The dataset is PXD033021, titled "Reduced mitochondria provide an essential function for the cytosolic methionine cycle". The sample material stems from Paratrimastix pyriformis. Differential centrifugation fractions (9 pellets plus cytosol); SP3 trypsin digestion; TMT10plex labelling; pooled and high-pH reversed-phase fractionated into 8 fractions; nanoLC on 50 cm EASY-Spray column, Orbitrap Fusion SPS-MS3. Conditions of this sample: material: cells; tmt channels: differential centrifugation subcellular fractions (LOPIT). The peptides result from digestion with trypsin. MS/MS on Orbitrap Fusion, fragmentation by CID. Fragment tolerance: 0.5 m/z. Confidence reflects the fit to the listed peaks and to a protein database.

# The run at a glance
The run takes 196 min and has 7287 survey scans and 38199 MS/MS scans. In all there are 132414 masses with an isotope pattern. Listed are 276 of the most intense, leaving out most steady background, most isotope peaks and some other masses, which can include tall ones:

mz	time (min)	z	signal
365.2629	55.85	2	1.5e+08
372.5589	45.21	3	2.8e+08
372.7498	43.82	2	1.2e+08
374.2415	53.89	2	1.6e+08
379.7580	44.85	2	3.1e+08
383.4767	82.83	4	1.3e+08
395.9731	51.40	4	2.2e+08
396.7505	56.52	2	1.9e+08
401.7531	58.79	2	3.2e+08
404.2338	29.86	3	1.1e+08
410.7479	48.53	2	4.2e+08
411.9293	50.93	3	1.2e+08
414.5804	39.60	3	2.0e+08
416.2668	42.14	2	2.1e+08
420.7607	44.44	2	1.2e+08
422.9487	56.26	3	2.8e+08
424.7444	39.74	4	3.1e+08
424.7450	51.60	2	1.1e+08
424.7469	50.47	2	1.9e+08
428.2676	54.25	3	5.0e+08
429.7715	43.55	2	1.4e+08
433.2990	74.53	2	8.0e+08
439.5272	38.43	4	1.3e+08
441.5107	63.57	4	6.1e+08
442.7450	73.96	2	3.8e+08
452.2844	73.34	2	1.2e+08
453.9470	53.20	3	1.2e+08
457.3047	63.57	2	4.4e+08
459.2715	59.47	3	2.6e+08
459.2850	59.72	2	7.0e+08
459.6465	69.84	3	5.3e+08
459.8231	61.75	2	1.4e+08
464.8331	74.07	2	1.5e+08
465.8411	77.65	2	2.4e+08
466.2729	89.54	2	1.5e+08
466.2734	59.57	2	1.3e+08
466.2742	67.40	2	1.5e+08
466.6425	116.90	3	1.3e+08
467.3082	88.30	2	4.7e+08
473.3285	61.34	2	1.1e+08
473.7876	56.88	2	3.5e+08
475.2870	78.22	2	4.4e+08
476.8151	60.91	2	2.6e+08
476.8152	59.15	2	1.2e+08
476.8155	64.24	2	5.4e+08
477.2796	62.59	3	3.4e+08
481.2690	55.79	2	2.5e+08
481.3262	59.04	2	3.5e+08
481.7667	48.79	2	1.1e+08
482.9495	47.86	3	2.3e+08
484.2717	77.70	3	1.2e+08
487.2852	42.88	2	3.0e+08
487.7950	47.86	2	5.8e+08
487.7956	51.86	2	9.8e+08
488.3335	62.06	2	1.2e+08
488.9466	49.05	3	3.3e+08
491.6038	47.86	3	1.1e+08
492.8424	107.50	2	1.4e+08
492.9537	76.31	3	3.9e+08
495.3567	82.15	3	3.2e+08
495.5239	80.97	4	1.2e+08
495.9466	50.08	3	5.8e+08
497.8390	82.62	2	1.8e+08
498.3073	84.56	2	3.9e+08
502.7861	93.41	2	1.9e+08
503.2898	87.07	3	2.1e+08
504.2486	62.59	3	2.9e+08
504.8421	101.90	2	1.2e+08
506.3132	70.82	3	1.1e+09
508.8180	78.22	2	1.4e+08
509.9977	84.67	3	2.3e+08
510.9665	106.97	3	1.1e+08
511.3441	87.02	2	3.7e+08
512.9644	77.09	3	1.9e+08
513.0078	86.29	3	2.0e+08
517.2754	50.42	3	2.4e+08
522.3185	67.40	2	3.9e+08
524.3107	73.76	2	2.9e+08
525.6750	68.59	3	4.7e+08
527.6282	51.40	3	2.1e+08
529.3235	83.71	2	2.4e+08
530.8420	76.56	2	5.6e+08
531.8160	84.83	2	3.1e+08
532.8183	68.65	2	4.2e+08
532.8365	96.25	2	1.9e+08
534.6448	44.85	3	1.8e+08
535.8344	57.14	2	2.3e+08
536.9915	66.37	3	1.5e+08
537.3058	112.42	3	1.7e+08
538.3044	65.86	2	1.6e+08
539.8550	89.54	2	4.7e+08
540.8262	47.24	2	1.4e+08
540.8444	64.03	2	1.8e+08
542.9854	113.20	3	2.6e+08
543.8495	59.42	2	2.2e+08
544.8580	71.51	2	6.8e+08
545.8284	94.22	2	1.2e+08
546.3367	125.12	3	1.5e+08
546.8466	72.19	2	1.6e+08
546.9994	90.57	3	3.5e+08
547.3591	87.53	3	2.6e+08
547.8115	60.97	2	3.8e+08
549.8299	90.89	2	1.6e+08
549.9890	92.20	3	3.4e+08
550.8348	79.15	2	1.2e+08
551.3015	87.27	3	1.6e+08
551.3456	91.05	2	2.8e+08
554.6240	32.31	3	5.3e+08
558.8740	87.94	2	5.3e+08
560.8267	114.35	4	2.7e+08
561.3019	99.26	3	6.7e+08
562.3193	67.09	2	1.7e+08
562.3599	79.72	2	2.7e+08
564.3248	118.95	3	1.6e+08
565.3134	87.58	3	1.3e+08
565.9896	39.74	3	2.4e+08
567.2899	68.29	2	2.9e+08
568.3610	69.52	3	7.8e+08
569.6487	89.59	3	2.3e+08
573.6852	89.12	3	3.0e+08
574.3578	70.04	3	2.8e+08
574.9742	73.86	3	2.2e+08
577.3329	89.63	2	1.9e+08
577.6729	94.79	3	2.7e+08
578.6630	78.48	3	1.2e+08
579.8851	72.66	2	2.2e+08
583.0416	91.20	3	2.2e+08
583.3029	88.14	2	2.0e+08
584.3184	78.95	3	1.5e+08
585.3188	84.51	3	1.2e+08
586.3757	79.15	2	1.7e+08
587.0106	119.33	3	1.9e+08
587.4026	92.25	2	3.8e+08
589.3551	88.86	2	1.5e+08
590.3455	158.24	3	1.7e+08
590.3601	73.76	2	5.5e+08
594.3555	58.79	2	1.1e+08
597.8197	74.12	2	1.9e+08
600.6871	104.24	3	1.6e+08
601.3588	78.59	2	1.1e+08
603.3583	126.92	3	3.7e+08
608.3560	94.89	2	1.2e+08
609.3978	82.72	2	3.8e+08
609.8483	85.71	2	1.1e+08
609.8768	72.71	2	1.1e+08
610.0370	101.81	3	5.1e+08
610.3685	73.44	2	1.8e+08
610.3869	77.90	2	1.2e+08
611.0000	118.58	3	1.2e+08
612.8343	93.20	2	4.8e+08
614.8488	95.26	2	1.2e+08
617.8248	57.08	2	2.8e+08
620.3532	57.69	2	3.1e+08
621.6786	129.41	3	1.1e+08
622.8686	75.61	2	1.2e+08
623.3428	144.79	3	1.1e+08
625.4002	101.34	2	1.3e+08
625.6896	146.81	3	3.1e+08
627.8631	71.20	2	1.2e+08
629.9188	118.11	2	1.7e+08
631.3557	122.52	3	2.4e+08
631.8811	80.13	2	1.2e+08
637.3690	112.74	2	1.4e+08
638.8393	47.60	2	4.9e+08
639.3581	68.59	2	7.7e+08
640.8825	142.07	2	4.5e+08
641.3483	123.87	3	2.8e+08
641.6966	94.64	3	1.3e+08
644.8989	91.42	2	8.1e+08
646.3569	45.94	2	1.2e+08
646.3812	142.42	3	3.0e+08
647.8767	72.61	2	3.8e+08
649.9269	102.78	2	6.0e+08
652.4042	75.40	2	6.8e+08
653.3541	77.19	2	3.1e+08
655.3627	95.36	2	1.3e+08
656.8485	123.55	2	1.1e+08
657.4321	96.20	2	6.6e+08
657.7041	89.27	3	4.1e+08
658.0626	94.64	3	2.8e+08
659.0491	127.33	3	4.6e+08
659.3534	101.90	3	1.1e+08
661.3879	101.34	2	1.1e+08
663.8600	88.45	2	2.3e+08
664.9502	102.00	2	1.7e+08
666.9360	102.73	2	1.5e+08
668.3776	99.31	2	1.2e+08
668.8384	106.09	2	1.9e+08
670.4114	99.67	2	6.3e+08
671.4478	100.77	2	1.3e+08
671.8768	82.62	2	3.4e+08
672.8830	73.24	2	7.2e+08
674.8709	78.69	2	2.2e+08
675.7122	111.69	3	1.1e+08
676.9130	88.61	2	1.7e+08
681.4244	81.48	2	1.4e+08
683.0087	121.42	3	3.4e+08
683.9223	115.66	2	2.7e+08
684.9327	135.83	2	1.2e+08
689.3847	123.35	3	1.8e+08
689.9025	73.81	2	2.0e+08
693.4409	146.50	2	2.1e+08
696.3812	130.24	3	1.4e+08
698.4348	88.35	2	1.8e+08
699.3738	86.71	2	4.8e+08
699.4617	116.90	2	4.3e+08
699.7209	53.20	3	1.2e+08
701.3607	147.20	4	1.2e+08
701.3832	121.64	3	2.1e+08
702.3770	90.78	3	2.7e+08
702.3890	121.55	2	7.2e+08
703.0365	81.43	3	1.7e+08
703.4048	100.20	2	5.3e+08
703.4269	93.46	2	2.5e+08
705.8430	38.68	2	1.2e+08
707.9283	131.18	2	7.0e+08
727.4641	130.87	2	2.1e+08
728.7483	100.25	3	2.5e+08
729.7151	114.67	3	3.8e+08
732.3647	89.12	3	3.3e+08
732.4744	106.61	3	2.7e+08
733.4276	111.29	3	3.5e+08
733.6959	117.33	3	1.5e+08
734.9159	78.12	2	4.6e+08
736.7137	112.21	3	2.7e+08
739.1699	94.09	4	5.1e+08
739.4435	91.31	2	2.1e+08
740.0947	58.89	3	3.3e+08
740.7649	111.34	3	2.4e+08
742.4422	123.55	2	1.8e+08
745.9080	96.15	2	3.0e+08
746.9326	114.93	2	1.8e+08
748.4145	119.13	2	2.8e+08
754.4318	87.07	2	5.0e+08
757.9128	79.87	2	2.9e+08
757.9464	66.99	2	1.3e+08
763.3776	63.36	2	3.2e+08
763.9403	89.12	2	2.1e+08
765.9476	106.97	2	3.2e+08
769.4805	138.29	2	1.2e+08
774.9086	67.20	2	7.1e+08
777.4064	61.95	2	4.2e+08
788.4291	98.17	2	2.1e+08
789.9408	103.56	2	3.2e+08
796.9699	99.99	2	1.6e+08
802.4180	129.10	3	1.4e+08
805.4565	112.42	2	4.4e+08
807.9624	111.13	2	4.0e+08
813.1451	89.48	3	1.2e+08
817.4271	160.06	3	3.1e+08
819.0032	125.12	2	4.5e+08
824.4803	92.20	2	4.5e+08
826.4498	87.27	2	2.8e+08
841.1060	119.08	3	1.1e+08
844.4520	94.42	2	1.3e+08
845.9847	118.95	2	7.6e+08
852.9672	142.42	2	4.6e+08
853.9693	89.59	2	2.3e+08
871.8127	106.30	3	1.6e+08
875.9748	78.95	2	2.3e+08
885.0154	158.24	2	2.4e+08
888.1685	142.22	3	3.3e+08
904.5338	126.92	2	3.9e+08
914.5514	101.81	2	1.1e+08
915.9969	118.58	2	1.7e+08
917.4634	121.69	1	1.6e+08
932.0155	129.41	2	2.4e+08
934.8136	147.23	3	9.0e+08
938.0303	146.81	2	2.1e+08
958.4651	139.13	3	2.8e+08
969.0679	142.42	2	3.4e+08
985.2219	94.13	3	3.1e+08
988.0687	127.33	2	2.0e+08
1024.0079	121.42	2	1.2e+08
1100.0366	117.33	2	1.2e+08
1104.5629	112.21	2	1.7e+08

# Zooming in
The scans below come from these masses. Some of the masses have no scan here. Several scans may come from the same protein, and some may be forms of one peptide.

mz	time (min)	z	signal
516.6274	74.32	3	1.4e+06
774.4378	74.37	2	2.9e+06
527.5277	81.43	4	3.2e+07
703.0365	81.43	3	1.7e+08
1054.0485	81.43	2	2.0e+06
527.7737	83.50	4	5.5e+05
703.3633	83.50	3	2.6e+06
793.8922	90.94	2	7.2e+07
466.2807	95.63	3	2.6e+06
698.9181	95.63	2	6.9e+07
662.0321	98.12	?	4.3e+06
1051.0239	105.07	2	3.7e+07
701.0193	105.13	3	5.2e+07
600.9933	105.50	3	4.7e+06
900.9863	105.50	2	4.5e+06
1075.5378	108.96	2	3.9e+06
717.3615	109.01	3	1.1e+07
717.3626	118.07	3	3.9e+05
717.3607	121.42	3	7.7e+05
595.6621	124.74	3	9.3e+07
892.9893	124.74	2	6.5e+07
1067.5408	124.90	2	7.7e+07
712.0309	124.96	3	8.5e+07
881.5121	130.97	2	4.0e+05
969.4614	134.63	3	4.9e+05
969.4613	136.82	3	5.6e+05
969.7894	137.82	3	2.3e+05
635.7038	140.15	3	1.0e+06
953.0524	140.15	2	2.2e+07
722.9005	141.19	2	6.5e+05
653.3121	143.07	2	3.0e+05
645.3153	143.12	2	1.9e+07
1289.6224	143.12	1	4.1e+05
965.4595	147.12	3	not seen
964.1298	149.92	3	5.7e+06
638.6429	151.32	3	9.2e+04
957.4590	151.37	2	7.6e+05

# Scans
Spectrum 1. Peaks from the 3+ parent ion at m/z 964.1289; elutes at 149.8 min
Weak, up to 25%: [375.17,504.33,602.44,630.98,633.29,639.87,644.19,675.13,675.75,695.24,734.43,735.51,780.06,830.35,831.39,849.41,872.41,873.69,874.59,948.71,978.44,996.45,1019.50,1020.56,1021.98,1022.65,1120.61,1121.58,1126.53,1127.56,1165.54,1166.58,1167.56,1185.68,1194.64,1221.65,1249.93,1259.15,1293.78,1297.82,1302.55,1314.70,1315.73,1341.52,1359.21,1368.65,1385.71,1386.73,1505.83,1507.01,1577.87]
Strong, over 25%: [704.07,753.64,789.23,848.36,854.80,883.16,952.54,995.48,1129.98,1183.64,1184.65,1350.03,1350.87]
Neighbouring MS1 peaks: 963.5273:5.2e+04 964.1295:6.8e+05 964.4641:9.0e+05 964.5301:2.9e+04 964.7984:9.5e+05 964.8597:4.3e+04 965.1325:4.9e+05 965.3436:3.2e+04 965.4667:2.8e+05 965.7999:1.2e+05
Possible peptides:
1. (tmt)-WEVNNFTTGAGVAMGMFNTEESIR	very strong, 99%
From: Isocitrate dehydrogenase [NADP] (PAPYR_1538, A0ABQ8USP9)
Peak annotations:
mz,ion
375.17,y3
504.33,y4
633.29,y5
639.87,b9++
644.19,b3
704.07,b11++
734.43,y6
735.51,y6 iso1
753.64,b12++
780.06,b13-H2O++
789.23,b13++
830.35,y7-H2O
848.36,y7
849.41,y7 iso1
854.80,b14++
872.41,b5
883.16,b15++
948.71,b16++
978.44,y8-NH3
995.48,y8
996.45,y8 iso1
1019.50,b6
1020.56,b6 iso1
1021.98,b17++
1120.61,b7
1121.58,b7 iso1
1126.53,y9
1127.56,y9 iso1
1129.98,b19++
1165.54,y10-H2O
1166.58,y10-NH3
1167.56,y10-NH3 iso1
1183.64,y10
1184.65,y10 iso1
1221.65,b8
1302.55,b22++
1314.70,y11
1315.73,y11 iso1
1350.03,b23-H2O++ or b10
1368.65,y12-NH3
1385.71,y12
1386.73,y12 iso1
1505.83,b12
1507.01,b12 iso1

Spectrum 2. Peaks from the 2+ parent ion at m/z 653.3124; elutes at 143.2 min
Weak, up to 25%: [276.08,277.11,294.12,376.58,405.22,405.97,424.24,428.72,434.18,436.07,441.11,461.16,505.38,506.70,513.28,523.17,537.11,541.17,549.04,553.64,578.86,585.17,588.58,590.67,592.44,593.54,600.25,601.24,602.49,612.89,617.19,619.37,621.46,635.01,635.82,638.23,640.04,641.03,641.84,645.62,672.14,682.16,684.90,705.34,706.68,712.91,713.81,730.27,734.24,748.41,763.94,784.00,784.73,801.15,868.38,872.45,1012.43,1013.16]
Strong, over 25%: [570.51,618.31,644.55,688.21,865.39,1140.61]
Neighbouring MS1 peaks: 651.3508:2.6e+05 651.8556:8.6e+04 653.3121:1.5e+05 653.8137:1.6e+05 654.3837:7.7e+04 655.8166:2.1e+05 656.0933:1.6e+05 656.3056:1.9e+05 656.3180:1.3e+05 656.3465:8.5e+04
Possible peptides:
1. (tmt)-GFALSC(cam)FQM(ox)	very strong, 99%
From: Isocitrate dehydrogenase [NADP] (PAPYR_1538, A0ABQ8USP9)
Peak annotations:
mz,ion
276.08,y2-H2O
294.12,y2
434.18,b2
441.11,y3
505.38,b3
600.25,b4-H2O
601.24,y4
618.31,b4
619.37,b4 iso1
644.55,precursor-H2O++
688.21,y5
705.34,b5
865.39,b6
872.45,y7
1012.43,b7
1140.61,b8

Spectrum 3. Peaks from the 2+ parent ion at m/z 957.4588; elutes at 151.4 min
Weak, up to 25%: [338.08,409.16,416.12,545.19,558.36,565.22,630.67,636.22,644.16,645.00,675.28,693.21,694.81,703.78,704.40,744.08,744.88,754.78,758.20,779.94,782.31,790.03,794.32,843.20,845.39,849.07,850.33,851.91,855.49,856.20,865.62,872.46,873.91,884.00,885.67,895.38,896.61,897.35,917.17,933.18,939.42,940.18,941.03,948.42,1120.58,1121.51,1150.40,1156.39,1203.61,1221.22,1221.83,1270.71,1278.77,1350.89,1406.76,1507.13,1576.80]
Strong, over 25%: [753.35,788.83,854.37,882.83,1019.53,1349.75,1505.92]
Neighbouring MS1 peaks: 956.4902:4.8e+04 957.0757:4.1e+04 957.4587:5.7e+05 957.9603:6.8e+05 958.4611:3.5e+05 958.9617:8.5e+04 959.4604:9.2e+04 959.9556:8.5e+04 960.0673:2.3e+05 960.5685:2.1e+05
Compared with scan 1, this peptide measures about 976.46 Da lighter. Recurring here: scan 1's b5, b6, b7 and b12. Shifted by that mass: scan 1's y11 to 338.08 (y3 here), y12 to 409.16 (y4 here).
Possible peptides:
1. (tmt)-WEVNNFTTGAGVAMGM	very strong, 99%
From: Isocitrate dehydrogenase [NADP] (PAPYR_1538, A0ABQ8USP9)
Peak annotations:
mz,ion
338.08,y3
409.16,y4
416.12,b1
545.19,b2
565.22,y6
636.22,y7
675.28,y8-H2O
693.21,y8
794.32,y9
854.37,b5-H2O
872.46,b5
895.38,y10
948.42,precursor-H2O++
1019.53,b6
1120.58,b7
1121.51,b7 iso1
1156.39,y12
1203.61,b8-H2O
1278.77,b9
1349.75,b10
1350.89,b10 iso1
1406.76,b11
1505.92,b12
1576.80,b13

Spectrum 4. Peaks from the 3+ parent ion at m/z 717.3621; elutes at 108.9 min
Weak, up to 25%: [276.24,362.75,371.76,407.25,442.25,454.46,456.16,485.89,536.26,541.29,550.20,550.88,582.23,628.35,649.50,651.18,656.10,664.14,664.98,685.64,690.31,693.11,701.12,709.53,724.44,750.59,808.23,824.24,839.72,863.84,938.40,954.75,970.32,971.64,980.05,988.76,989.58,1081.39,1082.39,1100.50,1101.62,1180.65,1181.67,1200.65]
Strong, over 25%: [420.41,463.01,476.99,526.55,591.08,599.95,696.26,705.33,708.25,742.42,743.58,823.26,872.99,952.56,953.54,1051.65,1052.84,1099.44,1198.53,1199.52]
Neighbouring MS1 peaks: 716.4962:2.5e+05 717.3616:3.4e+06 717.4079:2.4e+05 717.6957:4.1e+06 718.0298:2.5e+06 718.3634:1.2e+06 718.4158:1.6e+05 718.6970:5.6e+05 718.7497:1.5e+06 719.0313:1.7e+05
Possible peptides:
1. (tmt)-IVVSNPIVEM(ox)DGDEMTR	very strong, 99%
From: Isocitrate dehydrogenase [NADP] (PAPYR_1538, A0ABQ8USP9)
Peak annotations:
mz,ion
276.24,y2
371.76,b5++
407.25,y3
420.41,b6++
442.25,b2
485.89,y8++
526.55,b8++
536.26,y4
541.29,b3 or y9-H2O++
550.20,y9++
591.08,b9++
599.95,y10++
628.35,b4
651.18,y5
690.31,y6-H2O
708.25,y6
724.44,b5-H2O
742.42,b5
743.58,b5 iso1
750.59,b12++
808.23,b13++
823.26,y7
824.24,y7 iso1
938.40,b15++
952.56,b7
970.32,y8
988.76,b16++
1051.65,b8
1081.39,y9-H2O
1099.44,y9
1100.50,y9 iso1
1180.65,b9
1181.67,b9 iso1
1198.53,y10
1199.52,y10 iso1

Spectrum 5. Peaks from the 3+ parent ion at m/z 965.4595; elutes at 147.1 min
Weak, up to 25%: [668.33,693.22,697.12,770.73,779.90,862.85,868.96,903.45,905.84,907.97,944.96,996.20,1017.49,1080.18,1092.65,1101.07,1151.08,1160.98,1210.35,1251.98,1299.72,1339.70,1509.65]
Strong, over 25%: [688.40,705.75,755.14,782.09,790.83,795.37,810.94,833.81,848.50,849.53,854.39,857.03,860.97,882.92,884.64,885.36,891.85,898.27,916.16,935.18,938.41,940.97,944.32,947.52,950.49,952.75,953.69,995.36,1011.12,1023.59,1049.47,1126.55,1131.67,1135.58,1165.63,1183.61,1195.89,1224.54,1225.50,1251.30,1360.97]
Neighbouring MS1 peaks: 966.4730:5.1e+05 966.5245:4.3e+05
Possible peptides:
1. (tmt)-W(kyn)EVNNFTTGAGVAMGMFNTEESIR	very weak, 35%
From: Isocitrate dehydrogenase [NADP] (PAPYR_1538, A0ABQ8USP9), if the peptide is right
Peak annotations:
mz,ion
693.22,y12++
782.09,b13-H2O++
790.83,b13++
848.50,y7
849.53,y7 iso1
885.36,b15++
950.49,b16++
995.36,y8
996.20,y8 iso1
1023.59,b6
1126.55,y9
1131.67,b19++
1183.61,y10
1360.97,b23++
1509.65,b12

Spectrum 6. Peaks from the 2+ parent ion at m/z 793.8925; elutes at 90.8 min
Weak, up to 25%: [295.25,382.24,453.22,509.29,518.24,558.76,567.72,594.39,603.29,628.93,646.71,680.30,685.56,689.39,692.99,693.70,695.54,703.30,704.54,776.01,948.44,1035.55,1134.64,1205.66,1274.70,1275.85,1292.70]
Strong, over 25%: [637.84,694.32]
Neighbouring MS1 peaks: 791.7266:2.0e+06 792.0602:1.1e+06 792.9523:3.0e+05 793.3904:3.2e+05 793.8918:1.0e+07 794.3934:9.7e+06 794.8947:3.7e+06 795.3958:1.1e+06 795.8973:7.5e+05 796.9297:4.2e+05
Possible peptides:
1. (tmt)-GEETSTNSVASIY	strong, 90%
From: Isocitrate dehydrogenase [NADP] (PAPYR_1538, A0ABQ8USP9)
Peak annotations:
mz,ion
295.25,y2
382.24,y3
1035.55,b8
1134.64,b9
1205.66,b10
1274.70,b11-H2O
1275.85,b11-H2O iso1
1292.70,b11

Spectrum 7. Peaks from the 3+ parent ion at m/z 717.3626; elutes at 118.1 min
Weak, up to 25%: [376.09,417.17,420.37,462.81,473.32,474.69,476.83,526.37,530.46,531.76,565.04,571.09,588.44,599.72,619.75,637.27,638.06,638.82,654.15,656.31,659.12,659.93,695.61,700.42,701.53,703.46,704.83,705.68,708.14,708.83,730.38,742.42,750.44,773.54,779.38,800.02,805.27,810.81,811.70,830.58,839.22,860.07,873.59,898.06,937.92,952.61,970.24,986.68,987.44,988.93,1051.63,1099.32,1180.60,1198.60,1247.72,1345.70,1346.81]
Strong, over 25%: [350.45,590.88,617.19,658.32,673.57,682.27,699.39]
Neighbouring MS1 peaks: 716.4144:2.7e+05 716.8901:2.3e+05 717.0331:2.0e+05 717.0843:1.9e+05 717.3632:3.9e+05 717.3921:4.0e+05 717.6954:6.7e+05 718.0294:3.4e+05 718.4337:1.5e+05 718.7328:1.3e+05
Same precursor as scan 4, but 9 min later. The peaks in common include scan 4's b9, b12++, b15++, y6, y8, y9, y10 and y10++.
Possible peptides:
1. (tmt)-IVVSNPIVEM(ox)DGDEMTR	moderate, 75%
2. (tmt)-IVVSNPIVEMDGDEM(ox)TR	very weak, 10%
From: Isocitrate dehydrogenase [NADP] (PAPYR_1538, A0ABQ8USP9)
Peak annotations for the leading candidate:
mz,ion
476.83,y8-H2O++ or b7++
526.37,b8++
590.88,b9++ or y10-H2O++
599.72,y10++
656.31,y11++
704.83,y12++
708.14,y6
742.42,b5
750.44,b12++
937.92,b15++
952.61,b7
970.24,y8
1051.63,b8
1099.32,y9
1180.60,b9
1198.60,y10

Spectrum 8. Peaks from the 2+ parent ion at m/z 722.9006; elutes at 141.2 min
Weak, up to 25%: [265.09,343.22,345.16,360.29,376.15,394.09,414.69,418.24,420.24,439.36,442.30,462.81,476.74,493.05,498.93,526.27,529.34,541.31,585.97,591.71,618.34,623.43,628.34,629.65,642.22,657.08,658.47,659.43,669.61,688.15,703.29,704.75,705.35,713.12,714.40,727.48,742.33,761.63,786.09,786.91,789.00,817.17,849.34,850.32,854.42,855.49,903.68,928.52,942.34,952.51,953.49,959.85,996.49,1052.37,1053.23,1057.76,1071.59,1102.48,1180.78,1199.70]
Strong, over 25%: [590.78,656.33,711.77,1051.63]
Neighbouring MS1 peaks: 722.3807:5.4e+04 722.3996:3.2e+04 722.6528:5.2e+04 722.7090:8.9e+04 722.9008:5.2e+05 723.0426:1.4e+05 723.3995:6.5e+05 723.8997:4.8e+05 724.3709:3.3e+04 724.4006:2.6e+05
Relative to scan 4, the neutral mass is about 705.28 Da lighter. Recurring here: that scan's b2, b4, b5, b7, b8 and b9. Moved by the same mass: that scan's y8 to 265.09 (y2 here), y9 to 394.09 (y3 here), y10 to 493.05 (y4 here).
Possible peptides:
1. (tmt)-IVVSNPIVEMD	very strong, 99%
From: Isocitrate dehydrogenase [NADP] (PAPYR_1538, A0ABQ8USP9)
Peak annotations:
mz,ion
265.09,y2
343.22,b1
376.15,y3-H2O
394.09,y3
442.30,b2
493.05,y4
541.31,b3
628.34,b4
703.29,y6
742.33,b5
952.51,b7
953.49,b7 iso1
1051.63,b8
1102.48,y10
1180.78,b9

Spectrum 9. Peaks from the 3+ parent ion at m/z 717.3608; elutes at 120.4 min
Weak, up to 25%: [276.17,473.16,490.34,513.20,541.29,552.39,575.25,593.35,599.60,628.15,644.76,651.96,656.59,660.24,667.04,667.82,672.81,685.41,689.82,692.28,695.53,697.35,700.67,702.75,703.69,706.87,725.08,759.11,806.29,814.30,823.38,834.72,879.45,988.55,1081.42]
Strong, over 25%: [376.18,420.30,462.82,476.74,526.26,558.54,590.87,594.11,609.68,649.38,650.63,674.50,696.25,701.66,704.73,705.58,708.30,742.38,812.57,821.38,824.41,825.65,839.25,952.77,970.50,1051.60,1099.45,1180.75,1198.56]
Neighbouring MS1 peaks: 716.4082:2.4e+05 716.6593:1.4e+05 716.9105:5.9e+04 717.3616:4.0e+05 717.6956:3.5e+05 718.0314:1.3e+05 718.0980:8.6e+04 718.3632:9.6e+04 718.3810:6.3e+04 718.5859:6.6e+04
Same precursor as scan 4, but 12 min later. The peaks in common include scan 4's b9++, b16++, y2, y6, y7, y8, y9 and y10.
Possible peptides:
1. (tmt)-IVVSNPIVEM(ox)DGDEMTR	strong, 90%
2. (tmt)-IVVSNPIVEMDGDEM(ox)TR	very weak, 5%
From: Isocitrate dehydrogenase [NADP] (PAPYR_1538, A0ABQ8USP9)
Peak annotations for the leading candidate:
mz,ion
276.17,y2
526.26,b8++
541.29,b3 or y9-H2O++
590.87,b9++
656.59,y11++
704.73,y12++
708.30,y6
742.38,b5
806.29,y7-NH3
823.38,y7
952.77,b7
970.50,y8
988.55,b16++
1051.60,b8
1099.45,y9
1180.75,b9
1198.56,y10

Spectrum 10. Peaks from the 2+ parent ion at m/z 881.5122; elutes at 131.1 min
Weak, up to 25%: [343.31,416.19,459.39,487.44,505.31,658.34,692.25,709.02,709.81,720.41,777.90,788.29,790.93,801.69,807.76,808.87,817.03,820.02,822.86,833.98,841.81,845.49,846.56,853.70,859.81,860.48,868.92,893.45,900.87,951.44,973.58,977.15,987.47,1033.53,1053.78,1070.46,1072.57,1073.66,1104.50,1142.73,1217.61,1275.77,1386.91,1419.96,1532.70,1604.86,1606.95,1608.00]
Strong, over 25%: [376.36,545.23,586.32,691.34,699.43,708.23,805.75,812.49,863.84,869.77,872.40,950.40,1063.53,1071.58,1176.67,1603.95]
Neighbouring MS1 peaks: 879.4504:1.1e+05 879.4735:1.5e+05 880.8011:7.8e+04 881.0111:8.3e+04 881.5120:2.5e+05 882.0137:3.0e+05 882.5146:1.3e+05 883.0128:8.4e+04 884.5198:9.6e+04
Possible peptides:
1. (tmt)-LGSVLLGSDWEK(tmt)	very strong, 99%
From: Tyrosine-protein kinase ephrin type A/B receptor-like domain-containing protein (PAPYR_8490, A0ABQ8UAH5)
Peak annotations:
mz,ion
343.31,b1
376.36,y1
459.39,a3
505.31,y2
586.32,b4
691.34,y3
692.25,y3 iso1
699.43,b5
812.49,b6
872.40,precursor-H2O++
893.45,y5
950.40,y6
951.44,y6 iso1
1063.53,y7
1071.58,b9
1072.57,b9 iso1
1176.67,y8
1275.77,y9

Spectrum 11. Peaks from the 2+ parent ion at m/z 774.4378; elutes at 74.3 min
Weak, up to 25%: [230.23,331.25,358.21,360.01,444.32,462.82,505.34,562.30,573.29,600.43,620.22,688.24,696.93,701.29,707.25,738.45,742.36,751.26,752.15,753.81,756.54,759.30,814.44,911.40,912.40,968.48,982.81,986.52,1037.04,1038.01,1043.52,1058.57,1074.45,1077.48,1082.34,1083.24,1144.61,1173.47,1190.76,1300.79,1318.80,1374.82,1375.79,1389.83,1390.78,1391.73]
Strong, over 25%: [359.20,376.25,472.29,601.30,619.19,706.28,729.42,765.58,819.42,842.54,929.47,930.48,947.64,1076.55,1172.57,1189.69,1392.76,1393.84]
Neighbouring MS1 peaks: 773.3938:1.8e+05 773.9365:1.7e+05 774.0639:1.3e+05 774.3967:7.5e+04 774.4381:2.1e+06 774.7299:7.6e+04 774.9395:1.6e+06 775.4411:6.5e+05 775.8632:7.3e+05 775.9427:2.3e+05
Possible peptides:
1. (tmt)-EIEQLSGGEK(tmt)	very strong, 99%
From: Structural maintenance of chromosomes protein 1 (PAPYR_10538, A0ABQ8U5Q9)
Peak annotations:
mz,ion
331.25,a1
358.21,y1-H2O
359.20,b1
360.01,b1 iso1
376.25,y1
444.32,a2
472.29,b2
505.34,y2
562.30,y3
573.29,a3
601.30,b3
619.19,y4
620.22,y4 iso1
701.29,a4
706.28,y5
707.25,y5 iso1
729.42,b4
765.58,precursor-H2O++
814.44,a5
819.42,y6
842.54,b5
911.40,b6-H2O
929.47,b6
947.64,y7
968.48,b7-H2O
986.52,b7
1043.52,b8
1058.57,y8-H2O
1076.55,y8
1077.48,y8 iso1
1144.61,a9
1172.57,b9
1173.47,b9 iso1
1189.69,y9
1190.76,y9 iso1

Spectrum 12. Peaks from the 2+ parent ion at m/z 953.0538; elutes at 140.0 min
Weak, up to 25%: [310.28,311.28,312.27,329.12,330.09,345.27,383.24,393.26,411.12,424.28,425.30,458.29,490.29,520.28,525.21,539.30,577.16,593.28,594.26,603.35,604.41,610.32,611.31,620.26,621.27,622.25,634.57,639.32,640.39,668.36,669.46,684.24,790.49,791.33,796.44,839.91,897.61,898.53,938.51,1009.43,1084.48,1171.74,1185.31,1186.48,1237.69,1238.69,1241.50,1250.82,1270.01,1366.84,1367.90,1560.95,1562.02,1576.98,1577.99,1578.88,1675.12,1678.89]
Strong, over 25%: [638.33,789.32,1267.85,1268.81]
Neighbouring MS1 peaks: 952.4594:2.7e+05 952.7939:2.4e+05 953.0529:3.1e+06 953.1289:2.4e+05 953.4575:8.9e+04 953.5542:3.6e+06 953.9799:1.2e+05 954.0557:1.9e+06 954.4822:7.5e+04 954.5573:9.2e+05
Possible peptides:
1. NITPLVPSWTQPIIIGR	very strong, 99%
From: Isocitrate dehydrogenase [NADP] (PAPYR_1538, A0ABQ8USP9)
Peak annotations:
mz,ion
329.12,b3
345.27,y3
458.29,y4
539.30,b5
610.32,a6
620.26,b6-H2O
621.27,b6-NH3
622.25,b6-NH3 iso1
634.57,y11++
638.33,b6
639.32,b6 iso1
668.36,y6
669.46,y6 iso1
789.32,y14++
796.44,y7
839.91,y15++
897.61,y8
898.53,y8 iso1
1267.85,y11
1366.84,y12
1576.98,y14

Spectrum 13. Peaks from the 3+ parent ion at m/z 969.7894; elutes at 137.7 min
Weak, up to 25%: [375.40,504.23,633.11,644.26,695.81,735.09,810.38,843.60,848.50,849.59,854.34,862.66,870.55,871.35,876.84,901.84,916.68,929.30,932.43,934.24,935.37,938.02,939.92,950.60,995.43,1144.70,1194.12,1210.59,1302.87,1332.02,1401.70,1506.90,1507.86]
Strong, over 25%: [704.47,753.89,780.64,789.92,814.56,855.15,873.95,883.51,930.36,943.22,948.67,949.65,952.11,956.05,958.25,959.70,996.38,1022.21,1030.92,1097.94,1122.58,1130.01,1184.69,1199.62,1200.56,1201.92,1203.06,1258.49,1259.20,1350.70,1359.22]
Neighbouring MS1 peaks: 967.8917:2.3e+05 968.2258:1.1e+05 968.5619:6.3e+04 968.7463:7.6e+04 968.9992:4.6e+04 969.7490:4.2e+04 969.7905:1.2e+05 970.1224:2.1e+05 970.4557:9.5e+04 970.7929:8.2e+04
Possible peptides:
1. (tmt)-WEVNN(deam)FTTGAGVAMGM(ox)FNTEESIR	weak, 40%
2. (tmt)-WEVN(deam)NFTTGAGVAMGM(ox)FNTEESIR	weak, 40%
From: Isocitrate dehydrogenase [NADP] (PAPYR_1538, A0ABQ8USP9)
Peak annotations for the leading candidate:
mz,ion
375.40,y3
504.23,y4
633.11,y5
644.26,b3
753.89,b12++
780.64,b13-H2O++
843.60,y16++
848.50,y7
855.15,b14++
883.51,b15++
995.43,y8
1030.92,b17++
1199.62,y10
1350.70,b10
1401.70,y12
1506.90,b12
1507.86,b12 iso1

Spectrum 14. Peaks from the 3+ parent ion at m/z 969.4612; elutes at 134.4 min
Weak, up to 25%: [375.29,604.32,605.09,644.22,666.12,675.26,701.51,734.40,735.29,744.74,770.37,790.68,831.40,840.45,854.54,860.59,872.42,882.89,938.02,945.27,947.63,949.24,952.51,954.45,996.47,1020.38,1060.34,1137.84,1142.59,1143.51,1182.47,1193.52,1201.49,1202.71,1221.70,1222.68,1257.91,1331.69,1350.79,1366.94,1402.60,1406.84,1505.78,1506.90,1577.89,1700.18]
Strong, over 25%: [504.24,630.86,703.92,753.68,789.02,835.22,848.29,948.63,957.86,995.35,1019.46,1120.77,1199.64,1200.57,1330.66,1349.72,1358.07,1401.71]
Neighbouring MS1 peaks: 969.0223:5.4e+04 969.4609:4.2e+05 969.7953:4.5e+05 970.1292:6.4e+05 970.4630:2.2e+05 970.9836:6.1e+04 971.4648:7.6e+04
Against scan 1, this peptide measures about 16.00 Da heavier. The peaks in common include that scan's b12++, b13++, b15++, y3, y4, y6, y7 and y8. Shifted by that mass, divided by the ion's charge: scan 1's b19++ to 1137.84, y9 to 1142.59, y10 to 1199.64, y11 to 1330.66, y12 to 1401.71.
Possible peptides:
1. (tmt)-WEVNNFTTGAGVAMGM(ox)FNTEESIR	very strong, 99%
From: Isocitrate dehydrogenase [NADP] (PAPYR_1538, A0ABQ8USP9)
Peak annotations:
mz,ion
375.29,y3
504.24,y4
644.22,b3
666.12,y11++
701.51,y12++
703.92,b11++
734.40,y6
753.68,b12++
789.02,b13++
831.40,y7-NH3
848.29,y7
854.54,b14++ or b5-H2O
872.42,b5
882.89,b15++
947.63,b16-H2O++
995.35,y8
996.47,y8 iso1
1019.46,b6
1020.38,b6 iso1
1120.77,b7
1137.84,b19++
1142.59,y9
1182.47,y10-NH3
1199.64,y10
1200.57,y10 iso1
1221.70,b8
1330.66,y11
1349.72,b10
1350.79,b10 iso1
1366.94,b23++
1401.71,y12
1402.60,y12 iso1
1406.84,b11
1505.78,b12
1506.90,b12 iso1

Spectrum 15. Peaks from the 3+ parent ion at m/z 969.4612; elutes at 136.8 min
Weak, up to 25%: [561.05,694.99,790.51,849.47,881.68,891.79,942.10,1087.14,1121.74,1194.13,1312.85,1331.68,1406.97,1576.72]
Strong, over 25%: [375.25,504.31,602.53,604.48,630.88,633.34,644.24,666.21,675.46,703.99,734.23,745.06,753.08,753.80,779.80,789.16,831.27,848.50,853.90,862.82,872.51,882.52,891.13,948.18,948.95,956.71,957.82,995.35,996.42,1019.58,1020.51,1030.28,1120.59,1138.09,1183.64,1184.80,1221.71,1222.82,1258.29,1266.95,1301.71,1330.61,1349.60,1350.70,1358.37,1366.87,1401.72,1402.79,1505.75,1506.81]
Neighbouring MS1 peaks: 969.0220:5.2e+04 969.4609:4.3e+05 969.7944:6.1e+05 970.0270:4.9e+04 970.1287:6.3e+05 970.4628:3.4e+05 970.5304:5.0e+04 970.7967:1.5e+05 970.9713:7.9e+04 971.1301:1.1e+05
Same precursor as scan 14, but 2 min later. A modification may sit on another residue here, which would move the fragments between the two sites. Recurring here: scan 14's b23++, y3, y4, y6, y7, y8, y11 and y12.
Possible peptides:
1. (tmt)-WEVNNFTTGAGVAM(ox)GMFNTEESIR	strong, 90%
2. (tmt)-WEVNNFTTGAGVAMGM(ox)FNTEESIR	very weak, 5%
From: Isocitrate dehydrogenase [NADP] (PAPYR_1538, A0ABQ8USP9)
Peak annotations for the leading candidate:
mz,ion
375.25,y3
504.31,y4
561.05,b7++
633.34,y5
644.24,b3
734.23,y6
753.80,b12++
779.80,y14++ or b13-H2O++
789.16,b13++
848.50,y7
849.47,y7 iso1
853.90,b14-H2O++ or b14-NH3++
862.82,b14++
872.51,b5
891.13,b15++
956.71,b16++
995.35,y8
996.42,y8 iso1
1019.58,b6
1020.51,b6 iso1
1030.28,b17++
1087.14,b18++
1120.59,b7
1121.74,b7 iso1
1183.64,y10
1184.80,y10 iso1
1221.71,b8
1222.82,b8 iso1
1266.95,b21++
1330.61,y11
1349.60,b10
1350.70,b10 iso1
1366.87,b23++
1401.72,y12
1402.79,y12 iso1
1406.97,b11
1505.75,b12
1506.81,b12 iso1
1576.72,b13

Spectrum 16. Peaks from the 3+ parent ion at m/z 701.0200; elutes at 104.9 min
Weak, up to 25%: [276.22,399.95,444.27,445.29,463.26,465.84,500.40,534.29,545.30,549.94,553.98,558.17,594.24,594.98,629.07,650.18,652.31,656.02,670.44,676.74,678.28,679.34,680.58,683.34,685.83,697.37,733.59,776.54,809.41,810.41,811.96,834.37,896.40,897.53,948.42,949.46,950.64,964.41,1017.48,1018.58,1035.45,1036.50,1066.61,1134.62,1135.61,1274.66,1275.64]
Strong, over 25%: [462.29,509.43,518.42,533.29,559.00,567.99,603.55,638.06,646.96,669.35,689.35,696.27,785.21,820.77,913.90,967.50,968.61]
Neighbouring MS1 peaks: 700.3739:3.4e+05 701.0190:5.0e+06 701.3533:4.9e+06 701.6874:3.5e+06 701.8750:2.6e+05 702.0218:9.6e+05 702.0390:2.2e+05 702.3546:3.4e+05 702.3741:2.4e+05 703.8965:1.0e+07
Compared with scan 6, the neutral mass is about 514.27 Da heavier. The peaks in common include that scan's b8 and b9. Shifted by that mass: scan 6's y2 to 809.41 (y6 here), y3 to 896.40 (y7 here).
Possible peptides:
1. (tmt)-GEETSTNSVASIYAWTR	very strong, 99%
From: Isocitrate dehydrogenase [NADP] (PAPYR_1538, A0ABQ8USP9)
Peak annotations:
mz,ion
276.22,y2
444.27,y3-H2O
445.29,y3-NH3
462.29,y3
463.26,y3 iso1
509.43,b8-H2O++
518.42,b8++
533.29,y4
534.29,y4 iso1
545.30,b3
559.00,b9-H2O++
567.99,b9++
594.24,b10-H2O++
603.55,b10++
638.06,b11-H2O++
646.96,b11++
678.28,y5-H2O
679.34,y5-NH3
696.27,y5
697.37,y5 iso1
785.21,b13++
809.41,y6
820.77,b14++
834.37,b6
896.40,y7
913.90,b15++
948.42,b7
949.46,y8-H2O
950.64,y8-H2O iso1
964.41,b16++
967.50,y8
1017.48,b8-H2O
1018.58,b8-H2O iso1
1035.45,b8
1036.50,b8 iso1
1066.61,y9
1134.62,b9
1274.66,b11-H2O
1275.64,b11-H2O iso1

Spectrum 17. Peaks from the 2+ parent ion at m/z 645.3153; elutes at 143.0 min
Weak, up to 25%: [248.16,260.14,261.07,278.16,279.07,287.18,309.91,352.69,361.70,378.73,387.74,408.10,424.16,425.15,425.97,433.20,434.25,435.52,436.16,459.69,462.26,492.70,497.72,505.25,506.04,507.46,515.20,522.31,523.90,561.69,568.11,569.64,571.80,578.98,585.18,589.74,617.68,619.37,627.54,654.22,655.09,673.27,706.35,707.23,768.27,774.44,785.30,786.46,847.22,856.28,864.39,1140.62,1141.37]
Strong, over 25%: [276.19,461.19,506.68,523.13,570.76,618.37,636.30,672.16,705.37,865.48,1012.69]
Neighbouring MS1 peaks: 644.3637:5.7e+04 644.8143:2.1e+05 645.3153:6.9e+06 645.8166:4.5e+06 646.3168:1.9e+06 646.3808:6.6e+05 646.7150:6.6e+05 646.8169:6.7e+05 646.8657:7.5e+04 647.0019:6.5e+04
Against scan 2, the neutral mass is about 15.99 Da lighter. The peaks in common include that scan's b2, b3, b4, b5, b6, b7 and b8. Shifted by that mass: that scan's y2 to 278.16, y3 to 425.15, y4 to 585.18, y5 to 672.16, y7 to 856.28.
Possible peptides:
1. (tmt)-GFALSC(cam)FQM	very strong, 99%
From: Isocitrate dehydrogenase [NADP] (PAPYR_1538, A0ABQ8USP9)
Peak annotations:
mz,ion
260.14,y2-H2O
278.16,y2
408.10,y3-NH3
425.15,y3
425.97,y3 iso1
434.25,b2
505.25,b3
568.11,y4-NH3
585.18,y4
618.37,b4
619.37,b4 iso1
636.30,precursor-H2O++
672.16,y5
673.27,y5 iso1
705.37,b5
706.35,b5 iso1
785.30,y6
786.46,y6 iso1
856.28,y7
865.48,b6
1012.69,b7
1140.62,b8

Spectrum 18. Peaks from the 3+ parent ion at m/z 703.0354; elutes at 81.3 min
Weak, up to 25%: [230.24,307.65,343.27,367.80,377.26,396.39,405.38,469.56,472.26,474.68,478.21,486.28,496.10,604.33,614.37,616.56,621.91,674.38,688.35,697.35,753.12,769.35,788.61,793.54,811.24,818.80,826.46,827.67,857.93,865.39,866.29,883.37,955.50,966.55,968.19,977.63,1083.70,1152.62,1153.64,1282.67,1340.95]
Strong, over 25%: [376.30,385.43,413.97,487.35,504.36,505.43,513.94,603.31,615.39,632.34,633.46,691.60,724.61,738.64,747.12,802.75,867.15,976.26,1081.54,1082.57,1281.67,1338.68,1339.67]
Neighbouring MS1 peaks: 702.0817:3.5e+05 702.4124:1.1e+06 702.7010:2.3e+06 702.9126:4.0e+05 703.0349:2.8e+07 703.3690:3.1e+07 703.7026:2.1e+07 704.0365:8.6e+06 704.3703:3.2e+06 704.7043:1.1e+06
Possible peptides:
1. (tmt)-LEMVYTDAEGHQQK(tmt)	very strong, 99%
From: Isocitrate dehydrogenase [NADP] (PAPYR_1538, A0ABQ8USP9)
Peak annotations:
mz,ion
343.27,b1
376.30,y1
377.26,y1 iso1
385.43,y4++
413.97,y5++
472.26,b2
478.21,y6++
486.28,y2-H2O
487.35,y2-NH3
504.36,y2
505.43,y2 iso1
513.94,y7++
603.31,b3
604.33,b3 iso1
614.37,y3-H2O
615.39,y3-NH3
616.56,y3-NH3 iso1
621.91,y9++
632.34,y3
633.46,y3 iso1
674.38,a4
697.35,precursor-H2O+++
738.64,b11++
753.12,y11++
769.35,y4
793.54,b12-H2O++
802.75,b12++
818.80,y12++
826.46,y5
865.39,b5
883.37,y13++
955.50,y6
966.55,b6
1081.54,b7
1082.57,b7 iso1
1152.62,b8
1281.67,b9
1282.67,b9 iso1
1338.68,b10
1339.67,b10 iso1

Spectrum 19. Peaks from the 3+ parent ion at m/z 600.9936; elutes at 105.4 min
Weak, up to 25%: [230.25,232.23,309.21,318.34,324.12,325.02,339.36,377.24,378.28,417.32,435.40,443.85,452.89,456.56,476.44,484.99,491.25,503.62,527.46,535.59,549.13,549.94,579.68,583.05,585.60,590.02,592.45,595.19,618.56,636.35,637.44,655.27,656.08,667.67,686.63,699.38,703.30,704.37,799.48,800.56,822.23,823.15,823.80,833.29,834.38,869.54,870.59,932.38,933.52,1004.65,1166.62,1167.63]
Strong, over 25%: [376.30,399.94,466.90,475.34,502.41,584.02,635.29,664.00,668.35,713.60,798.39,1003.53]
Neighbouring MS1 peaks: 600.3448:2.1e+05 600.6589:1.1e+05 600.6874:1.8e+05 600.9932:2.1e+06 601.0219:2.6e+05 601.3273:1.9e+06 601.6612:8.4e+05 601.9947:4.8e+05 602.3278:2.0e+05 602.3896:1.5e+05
Possible peptides:
1. (tmt)-LIDDM(ox)VAYC(cam)VK(tmt)	very strong, 99%
From: Isocitrate dehydrogenase [NADP] (PAPYR_1538, A0ABQ8USP9)
Peak annotations:
mz,ion
318.34,y3++
376.30,y1
377.24,y1 iso1
399.94,y4++
417.32,b5++
435.40,y5++
466.90,b6++
475.34,y2
476.44,y2 iso1
484.99,y6++
502.41,b7++
549.94,y7-NH3++
584.02,b8++
635.29,y3
636.35,y3 iso1
664.00,b9++
668.35,b4-H2O
704.37,b10-H2O++
713.60,b10++
798.39,y4
799.48,y4 iso1
833.29,b5
834.38,b5 iso1
869.54,y5
870.59,y5 iso1
932.38,b6
933.52,b6 iso1
1003.53,b7
1004.65,b7 iso1
1166.62,b8
1167.63,b8 iso1

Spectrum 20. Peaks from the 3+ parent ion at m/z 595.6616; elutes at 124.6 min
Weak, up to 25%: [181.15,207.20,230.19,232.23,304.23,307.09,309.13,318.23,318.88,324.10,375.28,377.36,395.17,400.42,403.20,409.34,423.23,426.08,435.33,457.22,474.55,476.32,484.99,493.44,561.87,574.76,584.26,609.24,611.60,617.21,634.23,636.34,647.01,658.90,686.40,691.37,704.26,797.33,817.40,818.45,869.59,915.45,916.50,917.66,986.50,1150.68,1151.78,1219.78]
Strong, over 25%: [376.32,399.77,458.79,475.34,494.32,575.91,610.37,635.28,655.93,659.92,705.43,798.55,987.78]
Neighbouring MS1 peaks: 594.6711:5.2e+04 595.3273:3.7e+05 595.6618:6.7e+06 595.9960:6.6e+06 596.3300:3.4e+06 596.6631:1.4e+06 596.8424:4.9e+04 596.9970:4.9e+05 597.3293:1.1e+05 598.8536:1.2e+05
Compared with scan 19, the neutral mass is about 16.00 Da lighter. Shared peaks include that scan's y2, y3, y3++, y4, y4++, y5, y5++ and y6++. Shifted by that mass, divided by the ion's charge: that scan's b5 to 817.40, b6 to 916.50, b6++ to 458.79, b7 to 987.78, b7++ to 494.32.
Possible peptides:
1. (tmt)-LIDDMVAYC(cam)VK(tmt)	very strong, 99%
From: Isocitrate dehydrogenase [NADP] (PAPYR_1538, A0ABQ8USP9)
Peak annotations:
mz,ion
318.23,y3++
376.32,y1
377.36,y1 iso1
399.77,y4++
435.33,y5++
458.79,b6++
475.34,y2
476.32,y2 iso1
484.99,y6++
494.32,b7++
575.91,b8++
635.28,y3
636.34,y3 iso1
655.93,b9++
686.40,b4
705.43,b10++
798.55,y4
817.40,b5
818.45,b5 iso1
869.59,y5
916.50,b6
917.66,b6 iso1
987.78,b7
1150.68,b8
1151.78,b8 iso1

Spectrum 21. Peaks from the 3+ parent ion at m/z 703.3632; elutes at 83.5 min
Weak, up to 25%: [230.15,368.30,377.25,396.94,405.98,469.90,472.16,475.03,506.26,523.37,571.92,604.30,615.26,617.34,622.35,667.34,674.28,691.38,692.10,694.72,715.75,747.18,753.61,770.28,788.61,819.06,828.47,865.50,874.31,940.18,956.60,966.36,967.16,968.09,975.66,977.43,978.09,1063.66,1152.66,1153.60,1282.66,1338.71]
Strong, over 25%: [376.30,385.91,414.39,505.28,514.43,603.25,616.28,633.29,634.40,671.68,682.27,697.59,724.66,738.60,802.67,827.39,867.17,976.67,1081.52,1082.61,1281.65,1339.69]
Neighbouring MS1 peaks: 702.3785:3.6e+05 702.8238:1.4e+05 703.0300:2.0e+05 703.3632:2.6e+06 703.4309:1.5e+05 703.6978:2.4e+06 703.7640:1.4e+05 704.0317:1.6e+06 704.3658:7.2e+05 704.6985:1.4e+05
Relative to scan 18, this peptide measures about 0.98 Da heavier. The peaks in common include scan 18's b12++, y1, y4++, y5++, y7++, y9++, y11++ and y12++.
Possible peptides:
1. (tmt)-LEMVYTDAEGHQQ(deam)K(tmt)	strong, 95%
From: Isocitrate dehydrogenase [NADP] (PAPYR_1538, A0ABQ8USP9)
Peak annotations:
mz,ion
376.30,y1
377.25,y1 iso1
385.91,y4++
414.39,y5++
469.90,y10+++ or y6-H2O++
472.16,b2
505.28,y2
506.26,y2 iso1
514.43,y7++
571.92,y8++
603.25,b3
604.30,b3 iso1
615.26,y3-H2O
616.28,y3-NH3
617.34,y3-NH3 iso1
622.35,y9++
633.29,y3
634.40,y3 iso1
697.59,precursor-H2O+++
738.60,b11++
753.61,y11++
770.28,y4
802.67,b12++
819.06,y12++
827.39,y5
828.47,y5 iso1
865.50,b5
867.17,b13++
874.31,y13-H2O++
956.60,y6
966.36,b6
1081.52,b7
1152.66,b8
1153.60,b8 iso1
1281.65,b9
1282.66,b9 iso1
1338.71,b10

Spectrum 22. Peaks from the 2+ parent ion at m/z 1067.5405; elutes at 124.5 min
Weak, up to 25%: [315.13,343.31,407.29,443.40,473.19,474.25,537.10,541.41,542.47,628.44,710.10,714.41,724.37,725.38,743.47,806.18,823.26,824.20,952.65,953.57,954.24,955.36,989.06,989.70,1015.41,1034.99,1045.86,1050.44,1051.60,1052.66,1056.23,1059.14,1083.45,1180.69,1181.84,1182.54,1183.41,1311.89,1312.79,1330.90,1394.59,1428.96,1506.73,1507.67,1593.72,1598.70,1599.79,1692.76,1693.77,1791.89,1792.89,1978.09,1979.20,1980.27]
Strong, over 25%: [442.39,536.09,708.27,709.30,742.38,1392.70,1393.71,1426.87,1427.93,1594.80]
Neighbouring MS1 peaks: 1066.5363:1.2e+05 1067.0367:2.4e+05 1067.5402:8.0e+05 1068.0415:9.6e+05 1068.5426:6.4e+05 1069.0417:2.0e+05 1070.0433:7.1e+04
Compared with scan 9, this peptide measures about 15.99 Da lighter. Shared peaks include scan 9's b5, b7, b8, b9, y6 and y7. Moved by the same mass: that scan's y8 to 954.24, y9 to 1083.45, y10 to 1182.54.
Possible peptides:
1. (tmt)-IVVSNPIVEMDGDEMTR	very strong, 99%
From: Isocitrate dehydrogenase [NADP] (PAPYR_1538, A0ABQ8USP9)
Peak annotations:
mz,ion
315.13,a1
343.31,b1
407.29,y3
442.39,b2
443.40,b2 iso1
536.09,y4
537.10,y4 iso1
541.41,b3
628.44,b4
708.27,y6
709.30,y6 iso1
714.41,a5
724.37,b5-H2O
742.38,b5
806.18,y7-NH3
823.26,y7
824.20,y7 iso1
952.65,b7
953.57,b7 iso1
954.24,y8
1051.60,b8
1052.66,b8 iso1
1083.45,y9
1180.69,b9
1182.54,y10
1311.89,b10
1312.79,b10 iso1
1392.70,y12
1426.87,b11
1506.73,y13
1593.72,y14
1598.70,b13
1692.76,y15
1791.89,y16

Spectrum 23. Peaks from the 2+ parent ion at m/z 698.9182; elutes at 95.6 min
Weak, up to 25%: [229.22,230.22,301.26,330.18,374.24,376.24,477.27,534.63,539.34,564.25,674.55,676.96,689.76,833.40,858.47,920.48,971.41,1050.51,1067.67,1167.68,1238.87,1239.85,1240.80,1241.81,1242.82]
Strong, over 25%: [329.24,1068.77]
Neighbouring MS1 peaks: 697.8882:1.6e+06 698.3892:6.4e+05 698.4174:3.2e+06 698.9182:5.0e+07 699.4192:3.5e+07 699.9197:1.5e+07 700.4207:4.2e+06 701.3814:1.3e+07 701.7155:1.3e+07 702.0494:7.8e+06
Possible peptides:
1. (tmt)-VPLYMSTK(tmt)	very strong, 99%
From: Isocitrate dehydrogenase [NADP] (PAPYR_1538, A0ABQ8USP9)
Peak annotations:
mz,ion
301.26,a1
329.24,b1
376.24,y1
477.27,y2
534.63,y7++
539.34,b3
564.25,y3
674.55,a4
833.40,b5
858.47,y5
920.48,b6
1050.51,y7-H2O
1068.77,y7

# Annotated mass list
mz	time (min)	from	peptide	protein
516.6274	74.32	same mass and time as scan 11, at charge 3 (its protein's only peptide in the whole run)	(tmt)-EIEQLSGGEK(tmt)	Structural maintenance of chromosomes protein 1 (A0ABQ8U5Q9) (rests on one peptide)
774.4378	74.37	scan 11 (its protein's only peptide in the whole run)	(tmt)-EIEQLSGGEK(tmt)	Structural maintenance of chromosomes protein 1 (A0ABQ8U5Q9) (rests on one peptide)
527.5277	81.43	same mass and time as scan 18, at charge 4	(tmt)-LEMVYTDAEGHQQK(tmt)	Isocitrate dehydrogenase [NADP] (A0ABQ8USP9)
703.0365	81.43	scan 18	(tmt)-LEMVYTDAEGHQQK(tmt)	Isocitrate dehydrogenase [NADP] (A0ABQ8USP9)
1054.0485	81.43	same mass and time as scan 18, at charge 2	(tmt)-LEMVYTDAEGHQQK(tmt)	Isocitrate dehydrogenase [NADP] (A0ABQ8USP9)
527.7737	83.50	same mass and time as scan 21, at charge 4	(tmt)-LEMVYTDAEGHQQ(deam)K(tmt)	Isocitrate dehydrogenase [NADP] (A0ABQ8USP9)
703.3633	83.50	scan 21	(tmt)-LEMVYTDAEGHQQ(deam)K(tmt)	Isocitrate dehydrogenase [NADP] (A0ABQ8USP9)
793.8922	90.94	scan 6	(tmt)-GEETSTNSVASIY	Isocitrate dehydrogenase [NADP] (A0ABQ8USP9)
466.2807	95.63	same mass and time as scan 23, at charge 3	(tmt)-VPLYMSTK(tmt)	Isocitrate dehydrogenase [NADP] (A0ABQ8USP9)
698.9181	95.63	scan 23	(tmt)-VPLYMSTK(tmt)	Isocitrate dehydrogenase [NADP] (A0ABQ8USP9)
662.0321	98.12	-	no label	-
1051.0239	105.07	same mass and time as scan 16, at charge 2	(tmt)-GEETSTNSVASIYAWTR	Isocitrate dehydrogenase [NADP] (A0ABQ8USP9)
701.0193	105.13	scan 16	(tmt)-GEETSTNSVASIYAWTR	Isocitrate dehydrogenase [NADP] (A0ABQ8USP9)
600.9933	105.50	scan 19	(tmt)-LIDDM(ox)VAYC(cam)VK(tmt)	Isocitrate dehydrogenase [NADP] (A0ABQ8USP9)
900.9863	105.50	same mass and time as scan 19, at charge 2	(tmt)-LIDDM(ox)VAYC(cam)VK(tmt)	Isocitrate dehydrogenase [NADP] (A0ABQ8USP9)
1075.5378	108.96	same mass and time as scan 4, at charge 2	(tmt)-IVVSNPIVEM(ox)DGDEMTR	Isocitrate dehydrogenase [NADP] (A0ABQ8USP9)
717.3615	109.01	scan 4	(tmt)-IVVSNPIVEM(ox)DGDEMTR	Isocitrate dehydrogenase [NADP] (A0ABQ8USP9)
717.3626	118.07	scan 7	(tmt)-IVVSNPIVEM(ox)DGDEMTR (site uncertain)	Isocitrate dehydrogenase [NADP] (A0ABQ8USP9)
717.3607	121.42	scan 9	(tmt)-IVVSNPIVEM(ox)DGDEMTR (site uncertain)	Isocitrate dehydrogenase [NADP] (A0ABQ8USP9)
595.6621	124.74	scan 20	(tmt)-LIDDMVAYC(cam)VK(tmt)	Isocitrate dehydrogenase [NADP] (A0ABQ8USP9)
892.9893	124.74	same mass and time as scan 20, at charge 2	(tmt)-LIDDMVAYC(cam)VK(tmt)	Isocitrate dehydrogenase [NADP] (A0ABQ8USP9)
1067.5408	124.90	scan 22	(tmt)-IVVSNPIVEMDGDEMTR	Isocitrate dehydrogenase [NADP] (A0ABQ8USP9)
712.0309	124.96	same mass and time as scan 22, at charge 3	(tmt)-IVVSNPIVEMDGDEMTR	Isocitrate dehydrogenase [NADP] (A0ABQ8USP9)
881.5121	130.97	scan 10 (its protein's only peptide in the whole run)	(tmt)-LGSVLLGSDWEK(tmt)	Tyrosine-protein kinase ephrin type A/B receptor-like domain-containing protein (A0ABQ8UAH5) (rests on one peptide)
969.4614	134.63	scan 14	(tmt)-WEVNNFTTGAGVAMGM(ox)FNTEESIR	Isocitrate dehydrogenase [NADP] (A0ABQ8USP9)
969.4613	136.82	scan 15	(tmt)-WEVNNFTTGAGVAM(ox)GMFNTEESIR (site uncertain)	Isocitrate dehydrogenase [NADP] (A0ABQ8USP9)
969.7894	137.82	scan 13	(tmt)-WEVNN(deam)FTTGAGVAMGM(ox)FNTEESIR (site uncertain)	Isocitrate dehydrogenase [NADP] (A0ABQ8USP9)
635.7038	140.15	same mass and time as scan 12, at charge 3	NITPLVPSWTQPIIIGR	Isocitrate dehydrogenase [NADP] (A0ABQ8USP9)
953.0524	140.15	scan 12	NITPLVPSWTQPIIIGR	Isocitrate dehydrogenase [NADP] (A0ABQ8USP9)
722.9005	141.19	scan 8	(tmt)-IVVSNPIVEMD	Isocitrate dehydrogenase [NADP] (A0ABQ8USP9)
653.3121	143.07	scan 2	(tmt)-GFALSC(cam)FQM(ox)	Isocitrate dehydrogenase [NADP] (A0ABQ8USP9)
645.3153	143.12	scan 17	(tmt)-GFALSC(cam)FQM	Isocitrate dehydrogenase [NADP] (A0ABQ8USP9)
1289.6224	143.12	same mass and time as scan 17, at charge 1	(tmt)-GFALSC(cam)FQM	Isocitrate dehydrogenase [NADP] (A0ABQ8USP9)
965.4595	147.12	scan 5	(tmt)-W(kyn)EVNNFTTGAGVAMGMFNTEESIR (only a guess)	Isocitrate dehydrogenase [NADP] (A0ABQ8USP9), if the peptide is right
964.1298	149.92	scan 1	(tmt)-WEVNNFTTGAGVAMGMFNTEESIR	Isocitrate dehydrogenase [NADP] (A0ABQ8USP9)
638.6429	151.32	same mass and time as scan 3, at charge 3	(tmt)-WEVNNFTTGAGVAMGM	Isocitrate dehydrogenase [NADP] (A0ABQ8USP9)
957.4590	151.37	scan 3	(tmt)-WEVNNFTTGAGVAMGM	Isocitrate dehydrogenase [NADP] (A0ABQ8USP9)

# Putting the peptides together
- Scans 1, 2, 3, 4, 6, 7, 8, 9, 12, 13, 14, 15, 16, 17, 18, 19, 20, 21, 22 and 23: 11 peptides of Isocitrate dehydrogenase [NADP] (PAPYR_1538, A0ABQ8USP9). These scans cover residues 6-22, 118-134, 154-200, 206-213, 251-261 and 323-339 of its 415 residues. Scan 5 may belong here too.